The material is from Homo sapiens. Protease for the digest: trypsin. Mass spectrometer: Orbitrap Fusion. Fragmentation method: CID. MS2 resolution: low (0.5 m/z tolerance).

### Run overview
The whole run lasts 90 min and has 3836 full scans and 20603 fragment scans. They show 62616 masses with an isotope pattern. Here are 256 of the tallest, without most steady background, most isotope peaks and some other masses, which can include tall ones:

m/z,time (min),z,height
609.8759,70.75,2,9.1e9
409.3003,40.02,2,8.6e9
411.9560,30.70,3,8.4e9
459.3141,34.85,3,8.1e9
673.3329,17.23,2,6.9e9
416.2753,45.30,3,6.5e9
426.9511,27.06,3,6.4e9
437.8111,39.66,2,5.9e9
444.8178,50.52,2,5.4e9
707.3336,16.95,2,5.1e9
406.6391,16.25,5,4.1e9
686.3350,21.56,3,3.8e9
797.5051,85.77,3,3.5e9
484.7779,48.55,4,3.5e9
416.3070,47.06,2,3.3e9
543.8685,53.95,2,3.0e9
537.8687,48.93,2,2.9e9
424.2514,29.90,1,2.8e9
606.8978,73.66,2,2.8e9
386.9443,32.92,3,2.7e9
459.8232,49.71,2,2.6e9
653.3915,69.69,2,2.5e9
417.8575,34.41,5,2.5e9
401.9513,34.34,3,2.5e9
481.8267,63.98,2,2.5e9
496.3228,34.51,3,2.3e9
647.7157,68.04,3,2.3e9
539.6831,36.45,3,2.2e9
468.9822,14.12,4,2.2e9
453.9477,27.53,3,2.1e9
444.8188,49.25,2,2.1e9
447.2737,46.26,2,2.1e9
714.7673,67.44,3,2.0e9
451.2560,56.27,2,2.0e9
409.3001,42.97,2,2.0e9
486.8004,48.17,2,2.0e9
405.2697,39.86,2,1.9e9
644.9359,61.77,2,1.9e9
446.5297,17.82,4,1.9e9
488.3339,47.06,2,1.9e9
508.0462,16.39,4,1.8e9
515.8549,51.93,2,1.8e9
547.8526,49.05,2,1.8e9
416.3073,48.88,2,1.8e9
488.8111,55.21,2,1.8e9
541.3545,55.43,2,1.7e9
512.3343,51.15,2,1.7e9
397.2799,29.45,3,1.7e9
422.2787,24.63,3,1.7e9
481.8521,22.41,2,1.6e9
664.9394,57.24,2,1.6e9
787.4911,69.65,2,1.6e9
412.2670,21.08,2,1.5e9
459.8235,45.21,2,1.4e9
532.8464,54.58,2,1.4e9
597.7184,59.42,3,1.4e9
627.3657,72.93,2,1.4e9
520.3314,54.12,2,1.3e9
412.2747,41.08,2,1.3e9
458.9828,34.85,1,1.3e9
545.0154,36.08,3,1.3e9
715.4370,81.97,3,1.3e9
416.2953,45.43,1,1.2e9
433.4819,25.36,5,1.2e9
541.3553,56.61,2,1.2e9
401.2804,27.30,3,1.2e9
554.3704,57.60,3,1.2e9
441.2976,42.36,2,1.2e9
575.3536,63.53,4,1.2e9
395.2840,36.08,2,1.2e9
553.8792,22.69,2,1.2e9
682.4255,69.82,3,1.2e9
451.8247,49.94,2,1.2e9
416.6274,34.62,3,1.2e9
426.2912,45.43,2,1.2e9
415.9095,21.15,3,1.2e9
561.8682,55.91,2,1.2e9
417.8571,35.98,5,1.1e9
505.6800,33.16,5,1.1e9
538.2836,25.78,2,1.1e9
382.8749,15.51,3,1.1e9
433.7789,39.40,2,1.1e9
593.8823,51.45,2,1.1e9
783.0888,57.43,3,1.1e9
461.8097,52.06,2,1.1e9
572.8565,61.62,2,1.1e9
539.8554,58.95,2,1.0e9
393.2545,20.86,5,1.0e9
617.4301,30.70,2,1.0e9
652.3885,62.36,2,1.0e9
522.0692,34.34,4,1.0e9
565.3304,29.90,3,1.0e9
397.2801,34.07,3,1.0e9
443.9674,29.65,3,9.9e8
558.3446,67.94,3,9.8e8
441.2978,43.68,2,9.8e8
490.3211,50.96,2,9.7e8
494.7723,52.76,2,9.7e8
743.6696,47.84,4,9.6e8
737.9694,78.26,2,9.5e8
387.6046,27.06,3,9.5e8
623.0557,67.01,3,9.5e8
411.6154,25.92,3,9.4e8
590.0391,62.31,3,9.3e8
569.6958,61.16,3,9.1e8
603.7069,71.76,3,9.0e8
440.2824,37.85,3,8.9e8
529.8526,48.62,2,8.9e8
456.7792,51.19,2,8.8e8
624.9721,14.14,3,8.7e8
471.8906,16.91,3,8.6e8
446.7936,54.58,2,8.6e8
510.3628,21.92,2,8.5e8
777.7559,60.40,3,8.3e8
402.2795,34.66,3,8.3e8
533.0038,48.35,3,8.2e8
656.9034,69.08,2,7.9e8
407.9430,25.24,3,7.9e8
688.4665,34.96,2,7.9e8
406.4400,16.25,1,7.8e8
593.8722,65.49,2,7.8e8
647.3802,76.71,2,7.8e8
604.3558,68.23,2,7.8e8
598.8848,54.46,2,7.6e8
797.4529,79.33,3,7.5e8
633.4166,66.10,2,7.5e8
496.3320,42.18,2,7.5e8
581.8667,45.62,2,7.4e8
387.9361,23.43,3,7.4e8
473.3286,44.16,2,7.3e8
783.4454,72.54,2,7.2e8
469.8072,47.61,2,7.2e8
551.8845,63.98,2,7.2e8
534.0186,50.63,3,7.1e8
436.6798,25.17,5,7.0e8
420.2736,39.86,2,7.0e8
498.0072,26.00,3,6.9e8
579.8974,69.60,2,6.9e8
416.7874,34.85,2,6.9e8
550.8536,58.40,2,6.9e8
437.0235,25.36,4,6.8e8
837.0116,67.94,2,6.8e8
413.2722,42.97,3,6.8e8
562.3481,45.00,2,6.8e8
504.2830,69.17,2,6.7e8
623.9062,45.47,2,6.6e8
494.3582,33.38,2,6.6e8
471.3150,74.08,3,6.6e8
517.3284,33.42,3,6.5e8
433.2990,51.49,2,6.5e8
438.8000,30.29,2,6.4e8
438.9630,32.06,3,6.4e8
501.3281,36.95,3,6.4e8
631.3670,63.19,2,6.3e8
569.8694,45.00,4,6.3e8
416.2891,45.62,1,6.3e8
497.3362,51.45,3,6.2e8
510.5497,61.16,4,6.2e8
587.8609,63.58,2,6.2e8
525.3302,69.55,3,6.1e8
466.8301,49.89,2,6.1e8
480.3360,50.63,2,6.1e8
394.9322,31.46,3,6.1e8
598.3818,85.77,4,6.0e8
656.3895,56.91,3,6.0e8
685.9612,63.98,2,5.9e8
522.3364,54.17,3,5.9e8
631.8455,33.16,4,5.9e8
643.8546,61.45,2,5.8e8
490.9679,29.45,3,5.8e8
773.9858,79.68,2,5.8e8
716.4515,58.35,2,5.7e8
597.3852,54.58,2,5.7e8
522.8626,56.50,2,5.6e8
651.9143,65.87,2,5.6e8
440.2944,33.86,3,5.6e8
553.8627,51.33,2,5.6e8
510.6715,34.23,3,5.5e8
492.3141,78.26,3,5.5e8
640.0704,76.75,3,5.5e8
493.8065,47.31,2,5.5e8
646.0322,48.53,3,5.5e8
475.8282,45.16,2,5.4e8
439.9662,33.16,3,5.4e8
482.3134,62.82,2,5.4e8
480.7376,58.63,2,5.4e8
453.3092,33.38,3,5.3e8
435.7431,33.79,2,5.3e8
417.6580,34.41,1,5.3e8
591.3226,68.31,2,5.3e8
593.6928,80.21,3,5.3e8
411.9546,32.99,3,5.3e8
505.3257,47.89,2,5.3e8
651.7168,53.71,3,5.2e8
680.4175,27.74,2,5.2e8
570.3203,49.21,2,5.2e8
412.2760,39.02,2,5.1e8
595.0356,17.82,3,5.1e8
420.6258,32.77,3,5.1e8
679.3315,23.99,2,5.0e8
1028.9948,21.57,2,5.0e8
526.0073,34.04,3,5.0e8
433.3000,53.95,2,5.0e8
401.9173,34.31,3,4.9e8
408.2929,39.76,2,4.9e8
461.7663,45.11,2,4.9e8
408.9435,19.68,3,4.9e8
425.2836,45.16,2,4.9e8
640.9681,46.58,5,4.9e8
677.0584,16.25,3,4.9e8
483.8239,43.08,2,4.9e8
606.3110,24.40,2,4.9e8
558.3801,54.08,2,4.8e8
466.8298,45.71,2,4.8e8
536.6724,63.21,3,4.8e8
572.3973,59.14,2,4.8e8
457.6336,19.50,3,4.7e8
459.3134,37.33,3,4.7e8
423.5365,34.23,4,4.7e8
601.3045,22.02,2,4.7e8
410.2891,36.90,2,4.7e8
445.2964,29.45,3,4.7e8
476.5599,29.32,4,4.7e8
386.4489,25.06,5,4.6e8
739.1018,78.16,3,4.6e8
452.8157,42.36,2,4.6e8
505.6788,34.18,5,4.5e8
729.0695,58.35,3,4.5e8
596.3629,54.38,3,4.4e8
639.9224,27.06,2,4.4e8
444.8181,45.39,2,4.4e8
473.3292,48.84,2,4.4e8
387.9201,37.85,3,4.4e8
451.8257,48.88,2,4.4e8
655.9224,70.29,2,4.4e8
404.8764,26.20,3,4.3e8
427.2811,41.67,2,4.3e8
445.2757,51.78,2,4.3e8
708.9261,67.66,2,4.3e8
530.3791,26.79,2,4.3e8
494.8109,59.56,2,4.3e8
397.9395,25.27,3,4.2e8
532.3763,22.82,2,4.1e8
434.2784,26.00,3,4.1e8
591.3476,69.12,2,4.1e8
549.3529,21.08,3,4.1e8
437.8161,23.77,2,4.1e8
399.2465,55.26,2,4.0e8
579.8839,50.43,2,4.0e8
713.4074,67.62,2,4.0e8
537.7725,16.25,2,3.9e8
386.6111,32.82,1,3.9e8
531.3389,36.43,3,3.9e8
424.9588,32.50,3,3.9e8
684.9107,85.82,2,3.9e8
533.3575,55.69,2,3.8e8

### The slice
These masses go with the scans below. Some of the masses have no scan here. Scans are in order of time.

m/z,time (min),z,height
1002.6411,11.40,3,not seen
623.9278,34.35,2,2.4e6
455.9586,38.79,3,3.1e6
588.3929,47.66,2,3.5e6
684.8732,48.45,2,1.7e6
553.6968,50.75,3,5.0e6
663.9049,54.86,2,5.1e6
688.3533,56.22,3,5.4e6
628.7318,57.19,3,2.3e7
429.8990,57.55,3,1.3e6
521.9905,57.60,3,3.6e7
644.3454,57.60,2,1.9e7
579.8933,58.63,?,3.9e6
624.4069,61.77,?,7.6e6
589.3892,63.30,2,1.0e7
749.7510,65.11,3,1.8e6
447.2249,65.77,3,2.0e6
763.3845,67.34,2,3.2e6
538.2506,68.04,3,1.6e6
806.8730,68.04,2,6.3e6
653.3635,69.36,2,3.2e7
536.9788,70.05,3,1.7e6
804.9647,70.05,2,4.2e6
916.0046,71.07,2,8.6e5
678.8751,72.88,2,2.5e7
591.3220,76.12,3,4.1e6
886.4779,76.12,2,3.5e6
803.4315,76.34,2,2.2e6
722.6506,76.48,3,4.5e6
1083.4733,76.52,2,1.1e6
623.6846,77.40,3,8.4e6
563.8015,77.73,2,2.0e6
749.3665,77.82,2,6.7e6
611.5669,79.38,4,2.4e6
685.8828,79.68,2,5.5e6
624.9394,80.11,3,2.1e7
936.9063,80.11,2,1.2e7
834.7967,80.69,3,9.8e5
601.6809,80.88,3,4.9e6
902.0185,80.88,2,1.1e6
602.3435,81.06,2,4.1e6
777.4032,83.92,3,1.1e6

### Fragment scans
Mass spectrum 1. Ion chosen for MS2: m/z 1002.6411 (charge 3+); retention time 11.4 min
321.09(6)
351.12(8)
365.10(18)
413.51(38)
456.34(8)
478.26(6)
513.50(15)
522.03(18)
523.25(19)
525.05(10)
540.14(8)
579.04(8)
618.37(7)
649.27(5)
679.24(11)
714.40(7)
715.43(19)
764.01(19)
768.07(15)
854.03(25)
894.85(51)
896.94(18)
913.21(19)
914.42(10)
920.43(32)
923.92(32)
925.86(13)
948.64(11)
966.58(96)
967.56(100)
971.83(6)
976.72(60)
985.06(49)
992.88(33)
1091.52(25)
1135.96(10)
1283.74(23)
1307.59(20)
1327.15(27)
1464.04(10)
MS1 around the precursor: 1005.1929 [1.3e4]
Ions assigned: no ion series assigned
Plausible peptides: no peptide assigned

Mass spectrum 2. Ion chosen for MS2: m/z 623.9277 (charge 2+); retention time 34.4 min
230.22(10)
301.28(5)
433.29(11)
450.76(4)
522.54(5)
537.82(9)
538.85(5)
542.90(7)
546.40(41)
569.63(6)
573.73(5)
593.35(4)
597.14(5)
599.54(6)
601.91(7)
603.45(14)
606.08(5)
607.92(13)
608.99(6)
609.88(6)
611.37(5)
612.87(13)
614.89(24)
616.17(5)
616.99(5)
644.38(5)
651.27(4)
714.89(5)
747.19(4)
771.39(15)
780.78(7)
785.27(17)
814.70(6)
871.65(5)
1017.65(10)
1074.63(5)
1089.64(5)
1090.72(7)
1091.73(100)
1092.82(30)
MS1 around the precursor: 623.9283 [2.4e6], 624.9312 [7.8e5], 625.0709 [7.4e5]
Ions assigned: no ion series assigned
Plausible peptides: unknown

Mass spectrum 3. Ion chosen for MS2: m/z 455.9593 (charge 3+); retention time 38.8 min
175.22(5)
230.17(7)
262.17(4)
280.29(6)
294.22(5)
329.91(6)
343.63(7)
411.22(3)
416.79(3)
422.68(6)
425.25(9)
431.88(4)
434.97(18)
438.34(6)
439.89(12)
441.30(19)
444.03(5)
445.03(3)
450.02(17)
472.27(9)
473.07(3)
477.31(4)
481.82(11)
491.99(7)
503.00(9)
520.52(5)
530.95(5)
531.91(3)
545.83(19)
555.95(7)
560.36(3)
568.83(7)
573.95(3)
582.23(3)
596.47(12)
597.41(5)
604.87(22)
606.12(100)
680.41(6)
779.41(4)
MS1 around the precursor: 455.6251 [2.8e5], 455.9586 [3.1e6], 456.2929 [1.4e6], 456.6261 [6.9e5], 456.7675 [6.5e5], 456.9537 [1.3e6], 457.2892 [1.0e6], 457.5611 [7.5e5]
Ions assigned: y1 = 175.22, y5 = 680.41, y6 = 779.41, b3^2 = 425.25, b4^2 = 481.82, b5^2 = 545.83, b6^2 = 596.47, precursor-H2O^3 = 450.02
Plausible peptides:
1) (tmt)-K(tmt)VYIQTR: secure

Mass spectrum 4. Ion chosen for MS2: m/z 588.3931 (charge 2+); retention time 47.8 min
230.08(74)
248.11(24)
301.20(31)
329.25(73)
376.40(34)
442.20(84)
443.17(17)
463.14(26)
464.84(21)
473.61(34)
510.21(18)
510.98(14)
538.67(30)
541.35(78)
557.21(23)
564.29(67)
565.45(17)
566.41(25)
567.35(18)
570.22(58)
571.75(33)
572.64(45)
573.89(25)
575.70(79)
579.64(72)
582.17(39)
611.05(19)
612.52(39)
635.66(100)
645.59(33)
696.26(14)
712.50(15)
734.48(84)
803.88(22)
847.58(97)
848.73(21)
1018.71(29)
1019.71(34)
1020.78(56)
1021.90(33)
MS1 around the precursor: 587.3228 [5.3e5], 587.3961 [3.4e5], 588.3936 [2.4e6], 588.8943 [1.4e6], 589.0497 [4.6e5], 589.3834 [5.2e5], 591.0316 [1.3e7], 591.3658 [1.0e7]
Ions assigned: y1 = 376.40, y2 = 463.14, y3 = 564.29, y4 = 635.66, y5 = 734.48, y6 = 847.58, b1 = 329.25, b2 = 442.20, b3 = 541.35, b4 = 612.52, a1 = 301.20, precursor-H2O^2 = 579.64, b2+i = 443.17, y3+i = 565.45, y6+i = 848.73
Plausible peptides:
1) (tmt)-VIVATSK(tmt): secure

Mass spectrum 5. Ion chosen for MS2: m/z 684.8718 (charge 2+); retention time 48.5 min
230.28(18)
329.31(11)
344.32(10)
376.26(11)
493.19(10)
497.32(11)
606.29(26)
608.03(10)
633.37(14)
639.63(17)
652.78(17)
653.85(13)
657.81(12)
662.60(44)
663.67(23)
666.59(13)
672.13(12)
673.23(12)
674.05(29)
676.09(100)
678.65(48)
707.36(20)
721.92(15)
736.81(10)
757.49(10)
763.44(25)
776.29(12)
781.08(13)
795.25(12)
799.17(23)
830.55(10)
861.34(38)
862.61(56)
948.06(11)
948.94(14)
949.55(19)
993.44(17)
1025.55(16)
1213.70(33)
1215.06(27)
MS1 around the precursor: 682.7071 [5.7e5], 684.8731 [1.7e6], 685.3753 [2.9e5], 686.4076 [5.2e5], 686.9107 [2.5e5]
Ions assigned: y1 = 376.26, y4 = 662.60, y5 = 763.44, y7 = 1025.55, b1 = 344.32, b2 = 493.19, b3 = 606.29, b4 = 707.36, b7 = 993.44, precursor-H2O^2 = 676.09, y4+i = 663.67
Plausible peptides:
1) (tmt)-NC(mmts)LTNTAK(tmt): secure

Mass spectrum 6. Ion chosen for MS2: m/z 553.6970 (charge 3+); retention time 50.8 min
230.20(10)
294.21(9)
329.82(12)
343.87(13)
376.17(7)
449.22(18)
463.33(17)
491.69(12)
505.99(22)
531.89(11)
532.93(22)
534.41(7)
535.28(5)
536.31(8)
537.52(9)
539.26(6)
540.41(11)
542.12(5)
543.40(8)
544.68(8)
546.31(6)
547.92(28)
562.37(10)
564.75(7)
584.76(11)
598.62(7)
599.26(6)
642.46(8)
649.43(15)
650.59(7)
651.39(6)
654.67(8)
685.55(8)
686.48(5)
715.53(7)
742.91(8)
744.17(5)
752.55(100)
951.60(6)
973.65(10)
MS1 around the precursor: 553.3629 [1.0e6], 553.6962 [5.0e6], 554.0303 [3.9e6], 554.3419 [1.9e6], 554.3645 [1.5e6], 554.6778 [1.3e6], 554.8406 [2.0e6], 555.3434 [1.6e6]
Ions assigned: y1 = 376.17, y2 = 463.33, y3 = 562.37, y4 = 649.43, y7 = 973.65, b1^2 = 294.21, b2^2 = 343.87, b4^2 = 449.22, b5^2 = 505.99, b8^2 = 642.46, b6-H2O^2 = 540.41, precursor-H2O^3 = 547.92, y4+i = 650.59
Plausible peptides:
1) (tmt)-K(tmt)VPNLSVSK(tmt): secure

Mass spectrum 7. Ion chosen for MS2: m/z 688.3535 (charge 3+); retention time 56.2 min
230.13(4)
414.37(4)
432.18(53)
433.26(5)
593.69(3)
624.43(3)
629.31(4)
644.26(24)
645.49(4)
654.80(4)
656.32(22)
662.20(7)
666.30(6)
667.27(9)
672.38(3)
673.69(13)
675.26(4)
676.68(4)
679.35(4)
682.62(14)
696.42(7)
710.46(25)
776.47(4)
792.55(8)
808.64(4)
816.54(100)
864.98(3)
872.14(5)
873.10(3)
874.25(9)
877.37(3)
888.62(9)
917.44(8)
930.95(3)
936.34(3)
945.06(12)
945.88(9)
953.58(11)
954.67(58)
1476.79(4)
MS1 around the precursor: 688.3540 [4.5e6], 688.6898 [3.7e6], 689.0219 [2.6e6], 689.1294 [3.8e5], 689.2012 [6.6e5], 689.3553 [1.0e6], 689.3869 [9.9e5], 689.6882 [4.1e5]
Ions assigned: y4 = 432.18, y6 = 644.26, y9^2 = 593.69, y12^2 = 792.55, y13^2 = 874.25, b3 = 629.31, b4 = 776.47, b5 = 877.37, b8^2 = 710.46, b10^2 = 816.54, b12^2 = 888.62, b13^2 = 945.06, y13-H2O^2 = 864.98, precursor-H2O^3 = 682.62, y4+i = 433.26
Plausible peptides:
1) (tmt)-SYC(mmts)FTANK(tmt)PDGSIR: secure

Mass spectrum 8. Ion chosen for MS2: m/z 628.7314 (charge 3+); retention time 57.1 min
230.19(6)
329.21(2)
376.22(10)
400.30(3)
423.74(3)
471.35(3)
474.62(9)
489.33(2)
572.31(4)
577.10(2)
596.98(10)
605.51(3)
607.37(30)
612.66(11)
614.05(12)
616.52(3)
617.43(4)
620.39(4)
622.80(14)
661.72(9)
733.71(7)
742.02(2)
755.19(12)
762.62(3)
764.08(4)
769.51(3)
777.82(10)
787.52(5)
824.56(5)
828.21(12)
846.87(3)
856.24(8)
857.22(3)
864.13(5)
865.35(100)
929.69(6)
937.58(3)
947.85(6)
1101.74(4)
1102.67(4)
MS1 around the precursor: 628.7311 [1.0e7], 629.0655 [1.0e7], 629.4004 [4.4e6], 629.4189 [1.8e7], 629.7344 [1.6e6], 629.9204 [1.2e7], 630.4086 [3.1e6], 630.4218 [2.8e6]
Ions assigned: y1 = 376.22, y2 = 733.71, y3 = 846.87, y4 = 947.85, y4^2 = 474.62, y6^2 = 612.66, y10^2 = 777.82, b6 = 824.56, b7 = 937.58, b10^2 = 755.19, b2-H2O = 400.30, precursor-H2O^3 = 622.80
Plausible peptides:
1) (tmt)-TSGSVYITLK(tmt)K(tmt): secure

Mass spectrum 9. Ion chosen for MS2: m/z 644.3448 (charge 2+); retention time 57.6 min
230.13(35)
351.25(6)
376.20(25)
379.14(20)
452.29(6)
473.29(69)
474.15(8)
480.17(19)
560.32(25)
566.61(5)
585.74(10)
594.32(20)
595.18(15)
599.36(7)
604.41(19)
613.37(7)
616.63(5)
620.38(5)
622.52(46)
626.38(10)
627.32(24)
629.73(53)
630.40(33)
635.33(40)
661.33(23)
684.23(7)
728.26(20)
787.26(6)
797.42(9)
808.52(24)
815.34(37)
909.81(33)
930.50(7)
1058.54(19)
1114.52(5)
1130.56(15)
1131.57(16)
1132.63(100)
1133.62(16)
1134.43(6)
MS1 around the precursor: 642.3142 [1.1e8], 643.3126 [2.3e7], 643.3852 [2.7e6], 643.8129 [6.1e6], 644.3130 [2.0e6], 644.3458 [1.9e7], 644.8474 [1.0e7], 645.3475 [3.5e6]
Ions assigned: y1 = 376.20, y2 = 473.29, y3 = 560.32, y4 = 661.33, y5 = 808.52, b1 = 379.14, b2 = 480.17, b3 = 627.32, b4 = 728.26, b5 = 815.34, b5-H2O = 797.42, a1 = 351.25, a2 = 452.29, a3 = 599.36, a5 = 787.26, precursor-H2O^2 = 635.33, y2+i = 474.15
Plausible peptides:
1) (tmt)-C(mmts)TFTSPK(tmt): secure

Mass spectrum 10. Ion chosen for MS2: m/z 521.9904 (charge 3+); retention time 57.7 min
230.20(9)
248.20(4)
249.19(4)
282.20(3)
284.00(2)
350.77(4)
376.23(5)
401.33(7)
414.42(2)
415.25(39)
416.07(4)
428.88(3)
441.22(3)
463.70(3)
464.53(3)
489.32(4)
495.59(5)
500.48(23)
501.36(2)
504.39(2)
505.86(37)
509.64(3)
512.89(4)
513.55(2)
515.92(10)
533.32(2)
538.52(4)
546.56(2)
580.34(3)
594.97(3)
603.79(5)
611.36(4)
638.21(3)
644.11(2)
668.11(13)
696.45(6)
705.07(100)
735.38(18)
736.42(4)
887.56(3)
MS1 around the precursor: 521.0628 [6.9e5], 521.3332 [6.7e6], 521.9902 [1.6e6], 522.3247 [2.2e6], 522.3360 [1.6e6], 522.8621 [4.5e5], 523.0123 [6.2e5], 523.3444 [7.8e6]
Ions assigned: y1 = 376.23, y2 = 489.32, y3 = 638.21, y4 = 735.38, y6^2 = 611.36, b3^2 = 415.25, b5^2 = 538.52, b6^2 = 594.97, precursor-H2O^3 = 515.92, y4+i = 736.42
Plausible peptides:
1) (tmt)-LK(tmt)EPC(mmts)LK(tmt): secure

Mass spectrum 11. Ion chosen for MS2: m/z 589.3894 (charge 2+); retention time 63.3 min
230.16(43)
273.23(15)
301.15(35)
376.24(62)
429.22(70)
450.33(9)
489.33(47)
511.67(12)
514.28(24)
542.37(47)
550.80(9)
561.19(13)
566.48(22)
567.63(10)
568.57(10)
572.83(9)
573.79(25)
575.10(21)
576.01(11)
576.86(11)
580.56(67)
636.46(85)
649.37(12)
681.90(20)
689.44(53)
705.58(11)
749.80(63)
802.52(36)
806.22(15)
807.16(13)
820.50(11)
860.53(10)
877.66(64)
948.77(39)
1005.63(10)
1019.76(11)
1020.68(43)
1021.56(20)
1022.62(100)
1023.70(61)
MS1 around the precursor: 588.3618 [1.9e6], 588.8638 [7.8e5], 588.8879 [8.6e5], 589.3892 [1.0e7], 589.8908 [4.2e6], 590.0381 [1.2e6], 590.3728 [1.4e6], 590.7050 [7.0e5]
Ions assigned: y1 = 376.24, y2 = 489.33, y3 = 636.46, y6 = 877.66, b1 = 301.15, b4 = 542.37, b5 = 689.44, b6 = 802.52, y6-NH3 = 860.53, a1 = 273.23, precursor-H2O^2 = 580.56
Plausible peptides:
1) (tmt)-AAAVFIK(tmt): probable

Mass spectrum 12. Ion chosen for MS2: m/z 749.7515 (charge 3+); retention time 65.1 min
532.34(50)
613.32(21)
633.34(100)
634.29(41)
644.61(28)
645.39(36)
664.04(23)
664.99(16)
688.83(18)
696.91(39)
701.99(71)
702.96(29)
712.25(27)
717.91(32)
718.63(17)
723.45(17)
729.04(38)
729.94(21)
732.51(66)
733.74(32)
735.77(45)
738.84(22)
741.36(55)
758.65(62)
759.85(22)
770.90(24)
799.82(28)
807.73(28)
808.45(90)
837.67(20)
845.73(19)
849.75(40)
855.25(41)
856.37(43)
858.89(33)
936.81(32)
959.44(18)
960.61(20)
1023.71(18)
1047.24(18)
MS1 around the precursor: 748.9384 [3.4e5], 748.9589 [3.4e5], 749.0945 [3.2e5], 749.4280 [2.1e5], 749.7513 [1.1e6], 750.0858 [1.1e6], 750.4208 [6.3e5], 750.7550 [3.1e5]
Ions assigned: y3 = 532.34, y4 = 633.34, y5 = 732.51, y6 = 845.73, y7 = 959.44, y11^2 = 696.91, b5 = 855.25, b10^2 = 701.99, b11^2 = 758.65, b13^2 = 858.89, b15^2 = 936.81, a3 or y9^2 = 613.32, y4+i = 634.29
Plausible peptides:
1) (tmt)-C(mmts)VYTIPAHQNLVTGVK(tmt): secure

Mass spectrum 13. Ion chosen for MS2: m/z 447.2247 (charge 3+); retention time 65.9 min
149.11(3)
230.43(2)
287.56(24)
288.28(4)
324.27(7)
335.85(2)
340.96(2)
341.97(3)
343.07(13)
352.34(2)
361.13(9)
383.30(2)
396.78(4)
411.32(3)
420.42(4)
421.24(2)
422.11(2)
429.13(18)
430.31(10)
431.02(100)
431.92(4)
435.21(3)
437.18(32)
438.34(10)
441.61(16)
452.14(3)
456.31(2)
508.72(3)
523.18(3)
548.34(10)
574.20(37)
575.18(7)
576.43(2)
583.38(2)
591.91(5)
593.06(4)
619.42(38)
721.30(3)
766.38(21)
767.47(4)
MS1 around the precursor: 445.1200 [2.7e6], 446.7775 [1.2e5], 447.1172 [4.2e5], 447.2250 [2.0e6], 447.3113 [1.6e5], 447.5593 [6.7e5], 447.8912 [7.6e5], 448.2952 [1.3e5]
Ions assigned: y3 = 437.18, y4 = 574.20, y4^2 = 287.56, y5 = 721.30, y5^2 = 361.13, y6^2 = 396.78, b3 = 548.34, b4 = 619.42, b5 = 766.38, b6^2 = 452.14, b7^2 = 508.72, b8^2 = 583.38, precursor-H2O^3 = 441.61, y3+i = 438.34, y4+i = 575.18, b5+i = 767.47
Plausible peptides:
1) (tmt)-FGNAFHLC(mmts)R: secure

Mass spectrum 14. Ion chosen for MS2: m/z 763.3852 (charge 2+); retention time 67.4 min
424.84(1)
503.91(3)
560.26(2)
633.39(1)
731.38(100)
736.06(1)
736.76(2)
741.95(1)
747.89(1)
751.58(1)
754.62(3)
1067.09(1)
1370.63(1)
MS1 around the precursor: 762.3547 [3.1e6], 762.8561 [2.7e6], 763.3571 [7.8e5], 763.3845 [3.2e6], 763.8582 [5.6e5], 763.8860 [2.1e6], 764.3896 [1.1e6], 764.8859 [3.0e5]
Ions assigned: precursor-H2O^2 = 754.62
Plausible peptides:
1) (tmt)-LM(ox)FSNC(mmts)YK(tmt): uncertain

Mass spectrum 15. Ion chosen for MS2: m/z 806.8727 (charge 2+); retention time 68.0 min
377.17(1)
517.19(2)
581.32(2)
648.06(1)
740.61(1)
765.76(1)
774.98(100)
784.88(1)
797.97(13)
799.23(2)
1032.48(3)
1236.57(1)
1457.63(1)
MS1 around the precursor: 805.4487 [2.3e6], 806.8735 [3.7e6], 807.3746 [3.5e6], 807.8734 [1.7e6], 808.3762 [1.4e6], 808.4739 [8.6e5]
Ions assigned: y5 = 581.32, y10 = 1236.57, b6 = 1032.48, precursor-H2O^2 = 797.97
Plausible peptides:
1) (tmt)-FC(mmts)LTYEASM(ox)TR: probable

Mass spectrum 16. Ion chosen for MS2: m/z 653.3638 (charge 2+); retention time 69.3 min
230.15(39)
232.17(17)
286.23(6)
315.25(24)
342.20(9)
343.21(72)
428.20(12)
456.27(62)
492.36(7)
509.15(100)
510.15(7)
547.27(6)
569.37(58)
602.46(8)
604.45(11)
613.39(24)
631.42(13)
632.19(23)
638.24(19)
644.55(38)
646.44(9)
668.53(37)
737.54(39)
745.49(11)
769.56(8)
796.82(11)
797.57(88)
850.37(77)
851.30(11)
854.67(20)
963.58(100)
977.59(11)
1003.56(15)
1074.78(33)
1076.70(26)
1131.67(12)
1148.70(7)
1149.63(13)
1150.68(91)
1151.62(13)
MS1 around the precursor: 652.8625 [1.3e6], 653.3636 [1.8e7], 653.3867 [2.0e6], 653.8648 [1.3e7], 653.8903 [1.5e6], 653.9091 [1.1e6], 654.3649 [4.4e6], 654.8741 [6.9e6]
Ions assigned: y4 = 509.15, y5 = 638.24, y6 = 737.54, y7 = 850.37, y8 = 963.58, b1 = 343.21, b2 = 456.27, b3 = 569.37, b4 = 668.53, b5 = 797.57, b6 = 854.67, b7 = 1003.56, b8 = 1131.67, y2-NH3 = 286.23, y4-NH3 = 492.36, a1 = 315.25, a2 = 428.20, a5 = 769.56, precursor-H2O^2 = 644.55, y4+i = 510.15, y7+i = 851.30
Plausible peptides:
1) (tmt)-LIIVEGC(mmts)QR: secure

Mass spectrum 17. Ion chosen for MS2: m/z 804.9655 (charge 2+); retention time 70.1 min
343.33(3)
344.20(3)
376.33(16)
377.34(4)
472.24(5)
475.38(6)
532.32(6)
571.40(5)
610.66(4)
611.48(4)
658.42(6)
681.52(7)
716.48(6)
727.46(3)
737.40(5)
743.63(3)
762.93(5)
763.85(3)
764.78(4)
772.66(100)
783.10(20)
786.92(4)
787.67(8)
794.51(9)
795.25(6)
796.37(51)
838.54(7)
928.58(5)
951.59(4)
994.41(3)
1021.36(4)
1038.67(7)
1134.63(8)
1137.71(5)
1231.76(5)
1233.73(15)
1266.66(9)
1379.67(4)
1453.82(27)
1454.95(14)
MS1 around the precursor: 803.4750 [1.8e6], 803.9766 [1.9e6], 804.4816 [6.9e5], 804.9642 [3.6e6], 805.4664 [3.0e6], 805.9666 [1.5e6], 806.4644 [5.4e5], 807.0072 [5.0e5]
Ions assigned: y1 = 376.33, y2 = 475.38, y3 = 532.32, y4 = 681.52, y5 = 794.51, y10 = 1266.66, b1 = 343.33, b5 = 716.48, b7 = 928.58, b9 = 1134.63, b10 = 1233.73, precursor-H2O^2 = 796.37, y1+i = 377.34
Plausible peptides:
1) (tmt)-LGNTTVIC(mmts)GVK(tmt): secure

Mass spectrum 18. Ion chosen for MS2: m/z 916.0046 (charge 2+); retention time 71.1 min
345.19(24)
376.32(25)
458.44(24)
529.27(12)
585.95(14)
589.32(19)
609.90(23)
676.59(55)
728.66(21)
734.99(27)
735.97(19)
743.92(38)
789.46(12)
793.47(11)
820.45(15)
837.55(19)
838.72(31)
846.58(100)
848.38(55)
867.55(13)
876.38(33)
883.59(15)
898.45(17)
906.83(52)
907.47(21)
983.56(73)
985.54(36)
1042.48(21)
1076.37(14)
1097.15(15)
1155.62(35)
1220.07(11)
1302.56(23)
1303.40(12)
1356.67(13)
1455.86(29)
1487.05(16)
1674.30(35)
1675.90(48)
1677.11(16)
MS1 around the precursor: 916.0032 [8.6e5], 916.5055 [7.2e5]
Ions assigned: y1 = 376.32, y3 = 589.32, y4 = 676.59, y5 = 789.46, y6 = 846.58, y7 = 983.56, y10 = 1302.56, y12 = 1487.05, y12^2 = 743.92, b1 = 345.19, b2 = 458.44, b3 = 529.27, b6 = 848.38, b7 = 985.54, b8 = 1042.48, b9 = 1155.62, b11 = 1356.67, b12 = 1455.86, b12^2 = 728.66, a6 = 820.45, precursor-H2O^2 = 906.83, y10+i = 1303.40
Plausible peptides:
1) (tmt)-DLAGC(mmts)IHGLSNVK(tmt): secure

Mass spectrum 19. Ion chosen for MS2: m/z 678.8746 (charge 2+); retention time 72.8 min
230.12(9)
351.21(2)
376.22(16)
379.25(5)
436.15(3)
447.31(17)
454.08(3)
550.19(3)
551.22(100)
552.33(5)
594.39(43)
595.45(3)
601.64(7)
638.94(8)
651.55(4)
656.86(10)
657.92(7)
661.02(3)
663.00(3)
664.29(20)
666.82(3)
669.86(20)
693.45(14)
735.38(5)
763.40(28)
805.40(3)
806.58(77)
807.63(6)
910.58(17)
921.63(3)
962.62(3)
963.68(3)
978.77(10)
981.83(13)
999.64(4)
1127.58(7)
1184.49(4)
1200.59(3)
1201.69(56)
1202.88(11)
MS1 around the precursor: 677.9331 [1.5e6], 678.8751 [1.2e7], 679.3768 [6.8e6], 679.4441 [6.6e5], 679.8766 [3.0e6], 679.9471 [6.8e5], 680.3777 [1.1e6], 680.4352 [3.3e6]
Ions assigned: y1 = 376.22, y2 = 447.31, y3 = 594.39, y4 = 693.45, y5 = 806.58, y6 = 921.63, y7 = 978.77, b1 = 379.25, b2 = 436.15, b3 = 551.22, b4 = 664.29, b5 = 763.40, b6 = 910.58, a1 = 351.21, a5 = 735.38, precursor-H2O^2 = 669.86, b3+i = 552.33, y3+i = 595.45, y5+i = 807.63
Plausible peptides:
1) (tmt)-C(mmts)GDLVFAK(tmt): secure

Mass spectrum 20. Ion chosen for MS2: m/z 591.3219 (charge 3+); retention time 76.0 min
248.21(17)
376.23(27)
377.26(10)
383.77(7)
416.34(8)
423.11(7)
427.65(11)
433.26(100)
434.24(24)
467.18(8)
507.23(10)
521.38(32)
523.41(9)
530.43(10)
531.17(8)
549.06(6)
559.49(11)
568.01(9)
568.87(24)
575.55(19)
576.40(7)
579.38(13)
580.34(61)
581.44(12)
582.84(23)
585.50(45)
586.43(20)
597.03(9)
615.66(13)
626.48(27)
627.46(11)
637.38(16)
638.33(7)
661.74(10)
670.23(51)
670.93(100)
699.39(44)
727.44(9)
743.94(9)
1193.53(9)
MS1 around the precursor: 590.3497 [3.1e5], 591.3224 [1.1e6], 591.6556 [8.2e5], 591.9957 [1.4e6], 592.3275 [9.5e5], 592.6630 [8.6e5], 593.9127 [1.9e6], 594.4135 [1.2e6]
Ions assigned: y1 = 376.23, y2 = 433.26, y3 = 580.34, y4 = 637.38, y8^2 = 523.41, b4 = 626.48, b5 = 727.44, b7^2 = 467.18, b10^2 = 597.03, b11^2 = 670.23, y2-NH3 = 416.34, b6-H2O^2 = 383.77, b9-H2O^2 = 559.49, precursor-H2O^3 = 585.50, y1+i = 377.26, y2+i = 434.24, y3+i = 581.44, b4+i = 627.46, y4+i = 638.33
Plausible peptides:
1) (tmt)-AVLITGC(mmts)DSGFGK(tmt): secure

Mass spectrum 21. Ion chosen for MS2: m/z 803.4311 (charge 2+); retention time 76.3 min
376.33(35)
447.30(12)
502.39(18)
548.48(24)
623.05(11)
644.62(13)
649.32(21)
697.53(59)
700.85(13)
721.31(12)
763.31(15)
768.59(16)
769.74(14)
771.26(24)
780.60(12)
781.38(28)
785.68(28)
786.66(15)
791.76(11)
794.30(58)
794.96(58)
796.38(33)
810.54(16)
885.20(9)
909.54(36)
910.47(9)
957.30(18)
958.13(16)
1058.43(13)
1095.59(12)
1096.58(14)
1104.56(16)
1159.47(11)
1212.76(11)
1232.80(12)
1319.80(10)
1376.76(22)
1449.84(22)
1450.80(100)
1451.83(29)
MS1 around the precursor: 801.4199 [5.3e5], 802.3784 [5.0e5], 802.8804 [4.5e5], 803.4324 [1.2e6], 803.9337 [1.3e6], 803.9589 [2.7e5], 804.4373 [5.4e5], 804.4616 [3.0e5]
Ions assigned: y1 = 376.33, y2 = 447.30, y3 = 548.48, y4 = 697.53, y5 = 810.54, y7 = 1104.56, y8 = 1232.80, y9 = 1319.80, b3 = 502.39, b4 = 649.32, b5 = 796.38, b6 = 909.54, b7 = 1058.43, b8 = 1159.47, b9-H2O = 1212.76, precursor-H2O^2 = 794.30, b6+i = 910.47
Plausible peptides:
1) (tmt)-GSQFFIC(mmts)TAK(tmt): secure

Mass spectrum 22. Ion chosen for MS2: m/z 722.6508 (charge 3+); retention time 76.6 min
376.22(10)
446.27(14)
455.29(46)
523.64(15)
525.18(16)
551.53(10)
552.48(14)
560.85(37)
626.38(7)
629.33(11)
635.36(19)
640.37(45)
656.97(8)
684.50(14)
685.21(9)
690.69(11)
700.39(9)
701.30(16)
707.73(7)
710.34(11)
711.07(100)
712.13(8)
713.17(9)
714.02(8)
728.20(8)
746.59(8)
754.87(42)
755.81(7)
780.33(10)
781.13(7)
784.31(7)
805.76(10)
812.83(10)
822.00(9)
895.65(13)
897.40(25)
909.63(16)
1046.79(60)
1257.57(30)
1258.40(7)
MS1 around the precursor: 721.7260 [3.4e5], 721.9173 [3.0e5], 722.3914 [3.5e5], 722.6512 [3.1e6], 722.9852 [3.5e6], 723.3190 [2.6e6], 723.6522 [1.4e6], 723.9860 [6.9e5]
Ions assigned: y1 = 376.22, y2 = 525.18, y3 = 640.37, y4 = 711.07, y6 = 909.63, y6^2 = 455.29, y8^2 = 560.85, y9^2 = 635.36, b5 = 897.40, b8 = 1257.57, b8^2 = 629.33, b10^2 = 728.20, y9-H2O^2 = 626.38, b11-H2O^2 = 754.87, y4+i = 712.13, b8+i = 1258.40
Plausible peptides:
1) (tmt)-LQC(mmts)YNC(mmts)PNPTADC(mmts)K(tmt): secure

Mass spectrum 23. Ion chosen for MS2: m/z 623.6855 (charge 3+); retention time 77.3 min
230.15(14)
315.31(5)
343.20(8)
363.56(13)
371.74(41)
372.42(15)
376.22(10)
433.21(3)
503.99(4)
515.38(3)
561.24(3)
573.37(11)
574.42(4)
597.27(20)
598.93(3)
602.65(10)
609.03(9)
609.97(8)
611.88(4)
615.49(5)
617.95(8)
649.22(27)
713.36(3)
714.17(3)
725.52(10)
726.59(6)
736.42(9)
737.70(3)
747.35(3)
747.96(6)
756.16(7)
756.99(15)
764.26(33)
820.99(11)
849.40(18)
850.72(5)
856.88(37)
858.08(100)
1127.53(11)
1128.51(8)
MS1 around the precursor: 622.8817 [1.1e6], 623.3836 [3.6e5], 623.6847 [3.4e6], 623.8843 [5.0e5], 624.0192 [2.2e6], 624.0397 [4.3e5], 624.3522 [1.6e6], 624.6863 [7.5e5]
Ions assigned: y1 = 376.22, y4^2 = 371.74, y8^2 = 649.22, y8^3 = 433.21, y9^2 = 713.36, y10^2 = 764.26, b1 = 343.20, b3 = 573.37, b4 = 736.42, b5 = 849.40, b7 = 1127.53, b10^2 = 747.35, y2-NH3 = 515.38, y4-NH3 = 725.52, a1 = 315.31, b3+i = 574.42, y4-NH3+i = 726.59, b7+i = 1128.51
Plausible peptides:
1) (tmt)-ITEYLC(mmts)EPLRK(tmt): secure

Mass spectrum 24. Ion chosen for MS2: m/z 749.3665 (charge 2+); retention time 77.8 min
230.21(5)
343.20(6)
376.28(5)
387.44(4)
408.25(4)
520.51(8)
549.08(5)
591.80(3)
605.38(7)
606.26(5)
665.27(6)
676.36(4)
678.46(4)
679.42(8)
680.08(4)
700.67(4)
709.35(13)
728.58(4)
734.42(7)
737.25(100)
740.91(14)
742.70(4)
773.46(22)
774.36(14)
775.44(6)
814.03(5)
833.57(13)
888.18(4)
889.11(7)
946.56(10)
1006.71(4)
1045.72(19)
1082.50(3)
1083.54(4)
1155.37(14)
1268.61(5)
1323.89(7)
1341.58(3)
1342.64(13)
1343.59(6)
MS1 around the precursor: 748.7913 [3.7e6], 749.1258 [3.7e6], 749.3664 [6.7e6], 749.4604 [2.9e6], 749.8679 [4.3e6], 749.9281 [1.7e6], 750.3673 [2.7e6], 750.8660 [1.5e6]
Ions assigned: y5 = 665.27, y8 = 1006.71, y9 = 1155.37, b1 = 343.20, b4 = 734.42, b5 = 833.57, b6 = 946.56, b7 = 1045.72, b9 = 1323.89
Plausible peptides:
1) (tmt)-IC(mmts)NQVLVC(mmts)ER: secure

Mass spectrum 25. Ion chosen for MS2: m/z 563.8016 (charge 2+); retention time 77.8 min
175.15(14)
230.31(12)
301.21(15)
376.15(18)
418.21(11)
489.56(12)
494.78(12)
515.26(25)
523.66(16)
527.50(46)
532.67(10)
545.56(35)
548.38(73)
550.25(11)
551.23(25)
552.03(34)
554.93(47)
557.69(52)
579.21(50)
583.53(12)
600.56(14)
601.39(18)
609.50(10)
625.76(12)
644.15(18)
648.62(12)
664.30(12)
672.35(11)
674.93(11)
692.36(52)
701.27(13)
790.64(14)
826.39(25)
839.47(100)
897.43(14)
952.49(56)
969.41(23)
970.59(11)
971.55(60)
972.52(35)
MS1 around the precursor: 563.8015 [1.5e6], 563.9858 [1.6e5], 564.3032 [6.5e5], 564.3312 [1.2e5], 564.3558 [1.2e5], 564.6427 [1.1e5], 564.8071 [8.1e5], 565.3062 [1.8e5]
Ions assigned: y1 = 175.15, y4 = 548.38, y6 = 826.39, b1 = 301.21, b3 = 579.21, b4 = 692.36, b5 = 839.47, b6 = 952.49, y3-NH3 = 418.21, a3 = 551.23, a4 = 664.30, precursor-H2O^2 = 554.93
Plausible peptides:
1) (tmt)-AC(mmts)ELFLR: secure

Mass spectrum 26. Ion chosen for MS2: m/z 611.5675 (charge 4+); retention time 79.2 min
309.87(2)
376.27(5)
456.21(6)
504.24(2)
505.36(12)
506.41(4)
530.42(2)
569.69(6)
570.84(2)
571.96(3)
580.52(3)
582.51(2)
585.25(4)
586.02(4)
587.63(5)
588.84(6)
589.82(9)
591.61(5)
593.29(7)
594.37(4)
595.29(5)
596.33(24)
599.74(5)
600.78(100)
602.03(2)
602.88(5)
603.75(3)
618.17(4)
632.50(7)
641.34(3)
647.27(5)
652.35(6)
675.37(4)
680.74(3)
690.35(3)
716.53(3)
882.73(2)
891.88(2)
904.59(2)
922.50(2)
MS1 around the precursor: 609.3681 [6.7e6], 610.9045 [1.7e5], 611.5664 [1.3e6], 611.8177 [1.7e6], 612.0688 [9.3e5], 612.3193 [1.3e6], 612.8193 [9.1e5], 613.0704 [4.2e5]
Ions assigned: no ion series assigned
Plausible peptides: none found

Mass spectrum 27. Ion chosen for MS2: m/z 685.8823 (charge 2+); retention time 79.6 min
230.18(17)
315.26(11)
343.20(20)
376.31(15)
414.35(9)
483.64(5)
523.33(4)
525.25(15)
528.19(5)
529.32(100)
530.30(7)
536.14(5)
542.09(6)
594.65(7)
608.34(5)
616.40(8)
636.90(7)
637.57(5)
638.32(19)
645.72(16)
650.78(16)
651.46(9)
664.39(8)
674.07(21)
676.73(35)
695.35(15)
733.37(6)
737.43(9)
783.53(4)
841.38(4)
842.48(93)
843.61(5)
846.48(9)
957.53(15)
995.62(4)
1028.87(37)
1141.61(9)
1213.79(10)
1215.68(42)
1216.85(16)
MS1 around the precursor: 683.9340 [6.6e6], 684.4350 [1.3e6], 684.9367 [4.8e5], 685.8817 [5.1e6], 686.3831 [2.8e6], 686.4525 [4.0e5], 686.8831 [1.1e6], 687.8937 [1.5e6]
Ions assigned: y1 = 376.31, y2 = 525.25, y3 = 638.32, y4 = 695.35, y5 = 842.48, y6 = 957.53, b1 = 343.20, b2 = 414.35, b3 = 529.32, b5 = 733.37, b6 = 846.48, b7 = 995.62, a1 = 315.26, precursor-H2O^2 = 676.73, b3+i = 530.30, y5+i = 843.61
Plausible peptides:
1) (tmt)-IADFGLC(mmts)K(tmt): secure

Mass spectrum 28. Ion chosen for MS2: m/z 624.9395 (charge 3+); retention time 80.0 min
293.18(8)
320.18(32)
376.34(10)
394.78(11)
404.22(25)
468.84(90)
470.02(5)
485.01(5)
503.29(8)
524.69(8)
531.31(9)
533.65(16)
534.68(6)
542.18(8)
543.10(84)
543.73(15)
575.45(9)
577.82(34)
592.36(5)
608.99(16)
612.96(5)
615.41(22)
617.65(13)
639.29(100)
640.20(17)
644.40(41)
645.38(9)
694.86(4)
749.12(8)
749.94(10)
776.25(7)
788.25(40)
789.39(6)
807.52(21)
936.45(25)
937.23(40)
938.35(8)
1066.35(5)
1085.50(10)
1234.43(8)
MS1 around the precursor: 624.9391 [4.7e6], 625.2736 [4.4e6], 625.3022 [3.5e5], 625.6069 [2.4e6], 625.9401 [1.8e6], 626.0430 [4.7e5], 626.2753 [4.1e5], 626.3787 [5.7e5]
Ions assigned: y4 = 542.18, y5 = 639.29, y5^2 = 320.18, y6 = 788.25, y6^2 = 394.78, y7 = 937.23, y8 = 1066.35, y8^2 = 533.65, y9^2 = 615.41, b3 = 531.31, b4 = 644.40, b5 = 807.52, b6 = 936.45, b6^2 = 468.84, b7 = 1085.50, b7^2 = 543.10, b8 = 1234.43, b8^2 = 617.65, b10^2 = 694.86, b11^2 = 776.25, y8-H2O^2 = 524.69, b8-H2O^2 = 608.99, a2 = 404.22, a3 = 503.29, y5+i = 640.20, b4+i = 645.38, y7+i = 938.35
Plausible peptides:
1) (tmt)-TTVLYEC(mmts)C(mmts)PGYM(ox)R: secure

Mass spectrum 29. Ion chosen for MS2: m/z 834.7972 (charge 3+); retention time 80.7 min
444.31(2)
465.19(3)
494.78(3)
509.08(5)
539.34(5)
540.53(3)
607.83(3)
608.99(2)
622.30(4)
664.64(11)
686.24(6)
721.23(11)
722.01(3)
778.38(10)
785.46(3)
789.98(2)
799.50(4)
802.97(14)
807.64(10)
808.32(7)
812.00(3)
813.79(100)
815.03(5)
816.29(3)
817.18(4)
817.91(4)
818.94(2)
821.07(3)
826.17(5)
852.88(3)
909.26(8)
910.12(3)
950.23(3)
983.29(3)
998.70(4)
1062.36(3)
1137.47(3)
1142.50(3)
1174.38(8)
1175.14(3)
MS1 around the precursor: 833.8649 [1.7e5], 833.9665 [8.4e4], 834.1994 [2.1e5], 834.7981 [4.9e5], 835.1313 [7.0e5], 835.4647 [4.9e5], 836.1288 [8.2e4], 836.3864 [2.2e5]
Ions assigned: y2 = 539.34, y4 = 799.50, y6 = 1062.36, b2 = 444.31, b8^2 = 607.83, b9^2 = 664.64, b10^2 = 721.23, b13^2 = 909.26, b6-H2O = 998.70, b11^2 or y11-H2O^2 = 778.38
Plausible peptides:
1) (tmt)-VDK(tmt)AGSPTLLNC(mmts)LM(ox)YK(tmt): secure

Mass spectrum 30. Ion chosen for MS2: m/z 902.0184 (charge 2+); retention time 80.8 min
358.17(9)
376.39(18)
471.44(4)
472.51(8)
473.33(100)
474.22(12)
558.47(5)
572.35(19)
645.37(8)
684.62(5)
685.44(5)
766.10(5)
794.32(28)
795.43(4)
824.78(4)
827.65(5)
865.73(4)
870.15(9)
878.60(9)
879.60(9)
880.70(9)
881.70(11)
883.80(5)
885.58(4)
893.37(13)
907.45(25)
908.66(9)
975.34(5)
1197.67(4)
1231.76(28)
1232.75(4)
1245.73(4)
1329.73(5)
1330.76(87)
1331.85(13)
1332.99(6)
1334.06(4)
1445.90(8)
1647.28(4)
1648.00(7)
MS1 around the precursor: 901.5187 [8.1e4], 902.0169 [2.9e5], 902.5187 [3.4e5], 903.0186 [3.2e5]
Ions assigned: y1 = 376.39, y2 = 473.33, y3 = 572.35, y9 = 1245.73, y11 = 1445.90, b1 = 358.17, b2 = 471.44, b3 = 558.47, b4 = 645.37, b5 = 794.32, b6 = 907.45, b9 = 1231.76, b10 = 1330.76, y6-H2O = 878.60, precursor-H2O^2 = 893.37, y2+i = 474.22, b5+i = 795.43, b9+i = 1232.75, b10+i = 1331.85
Plausible peptides:
1) (tmt)-QLSSC(mmts)LPNIVPK(tmt): secure

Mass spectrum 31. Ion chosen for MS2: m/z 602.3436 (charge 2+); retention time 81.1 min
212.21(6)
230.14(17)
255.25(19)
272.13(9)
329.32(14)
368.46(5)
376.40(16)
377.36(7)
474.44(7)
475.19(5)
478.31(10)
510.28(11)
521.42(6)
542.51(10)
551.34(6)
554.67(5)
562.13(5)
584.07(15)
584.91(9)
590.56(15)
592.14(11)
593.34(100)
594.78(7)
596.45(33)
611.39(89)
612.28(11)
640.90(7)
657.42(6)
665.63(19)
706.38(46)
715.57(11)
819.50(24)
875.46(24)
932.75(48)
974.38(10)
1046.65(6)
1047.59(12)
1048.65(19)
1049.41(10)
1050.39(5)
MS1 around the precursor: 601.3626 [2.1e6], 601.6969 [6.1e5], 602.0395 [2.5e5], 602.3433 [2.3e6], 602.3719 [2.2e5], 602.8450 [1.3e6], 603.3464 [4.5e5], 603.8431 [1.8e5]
Ions assigned: y2 = 272.13, y5 = 611.39, y7 = 875.46, b1 = 329.32, b2 = 478.31, b4 = 706.38, b5 = 819.50, b6 = 932.75, y2-NH3 = 255.25, y5+i = 612.28
Plausible peptides:
1) (tmt)-VC(mmts)DIILPR: secure

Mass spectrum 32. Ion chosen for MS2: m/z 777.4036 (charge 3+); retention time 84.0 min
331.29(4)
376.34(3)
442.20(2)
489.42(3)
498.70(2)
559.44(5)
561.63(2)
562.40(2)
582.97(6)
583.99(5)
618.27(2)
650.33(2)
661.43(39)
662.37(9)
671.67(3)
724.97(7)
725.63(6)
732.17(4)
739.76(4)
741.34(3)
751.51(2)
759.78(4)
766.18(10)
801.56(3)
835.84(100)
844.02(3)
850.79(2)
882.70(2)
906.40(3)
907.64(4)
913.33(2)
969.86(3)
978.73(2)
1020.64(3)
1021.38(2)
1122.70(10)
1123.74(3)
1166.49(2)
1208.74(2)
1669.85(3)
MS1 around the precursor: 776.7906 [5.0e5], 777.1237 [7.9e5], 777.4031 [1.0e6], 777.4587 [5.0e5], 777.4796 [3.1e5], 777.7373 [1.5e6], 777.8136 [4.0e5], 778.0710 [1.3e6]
Ions assigned: y1 = 376.34, y4 = 661.43, y4^2 = 331.29, b6 = 907.64, b7 = 1020.64, b10^2 = 671.67, b13 = 1669.85, b13^2 = 835.84, y4+i = 662.37
Plausible peptides:
1) (tmt)-YPNVFGIGDC(mmts)TNLPTSK(tmt): probable

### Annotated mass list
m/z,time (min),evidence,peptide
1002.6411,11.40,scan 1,unassigned
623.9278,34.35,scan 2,unassigned
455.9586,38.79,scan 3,(tmt)-K(tmt)VYIQTR
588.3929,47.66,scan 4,(tmt)-VIVATSK(tmt)
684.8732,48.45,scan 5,(tmt)-NC(mmts)LTNTAK(tmt)
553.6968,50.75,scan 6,(tmt)-K(tmt)VPNLSVSK(tmt)
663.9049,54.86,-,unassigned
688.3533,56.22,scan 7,(tmt)-SYC(mmts)FTANK(tmt)PDGSIR
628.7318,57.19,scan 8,(tmt)-TSGSVYITLK(tmt)K(tmt)
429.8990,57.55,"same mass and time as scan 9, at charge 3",(tmt)-C(mmts)TFTSPK(tmt)
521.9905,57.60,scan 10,(tmt)-LK(tmt)EPC(mmts)LK(tmt)
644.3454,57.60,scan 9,(tmt)-C(mmts)TFTSPK(tmt)
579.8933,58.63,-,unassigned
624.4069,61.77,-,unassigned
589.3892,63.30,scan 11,(tmt)-AAAVFIK(tmt)
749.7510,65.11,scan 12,(tmt)-C(mmts)VYTIPAHQNLVTGVK(tmt)
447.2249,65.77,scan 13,(tmt)-FGNAFHLC(mmts)R
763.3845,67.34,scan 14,(tmt)-LM(ox)FSNC(mmts)YK(tmt) (uncertain)
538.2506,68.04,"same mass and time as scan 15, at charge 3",(tmt)-FC(mmts)LTYEASM(ox)TR
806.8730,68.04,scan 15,(tmt)-FC(mmts)LTYEASM(ox)TR
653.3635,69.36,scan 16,(tmt)-LIIVEGC(mmts)QR
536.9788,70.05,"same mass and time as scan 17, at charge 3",(tmt)-LGNTTVIC(mmts)GVK(tmt)
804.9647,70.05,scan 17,(tmt)-LGNTTVIC(mmts)GVK(tmt)
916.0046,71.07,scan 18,(tmt)-DLAGC(mmts)IHGLSNVK(tmt)
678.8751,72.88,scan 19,(tmt)-C(mmts)GDLVFAK(tmt)
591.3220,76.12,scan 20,(tmt)-AVLITGC(mmts)DSGFGK(tmt)
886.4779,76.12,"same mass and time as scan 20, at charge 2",(tmt)-AVLITGC(mmts)DSGFGK(tmt)
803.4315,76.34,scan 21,(tmt)-GSQFFIC(mmts)TAK(tmt)
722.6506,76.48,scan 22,(tmt)-LQC(mmts)YNC(mmts)PNPTADC(mmts)K(tmt)
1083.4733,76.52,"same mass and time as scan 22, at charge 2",(tmt)-LQC(mmts)YNC(mmts)PNPTADC(mmts)K(tmt)
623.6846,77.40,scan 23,(tmt)-ITEYLC(mmts)EPLRK(tmt)
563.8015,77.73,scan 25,(tmt)-AC(mmts)ELFLR
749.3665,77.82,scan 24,(tmt)-IC(mmts)NQVLVC(mmts)ER
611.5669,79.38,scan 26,unassigned
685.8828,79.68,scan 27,(tmt)-IADFGLC(mmts)K(tmt)
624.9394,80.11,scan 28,(tmt)-TTVLYEC(mmts)C(mmts)PGYM(ox)R
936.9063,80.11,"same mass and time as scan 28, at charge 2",(tmt)-TTVLYEC(mmts)C(mmts)PGYM(ox)R
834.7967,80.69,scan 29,(tmt)-VDK(tmt)AGSPTLLNC(mmts)LM(ox)YK(tmt)
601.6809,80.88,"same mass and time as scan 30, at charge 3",(tmt)-QLSSC(mmts)LPNIVPK(tmt)
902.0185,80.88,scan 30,(tmt)-QLSSC(mmts)LPNIVPK(tmt)
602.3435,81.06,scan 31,(tmt)-VC(mmts)DIILPR
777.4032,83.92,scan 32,(tmt)-YPNVFGIGDC(mmts)TNLPTSK(tmt)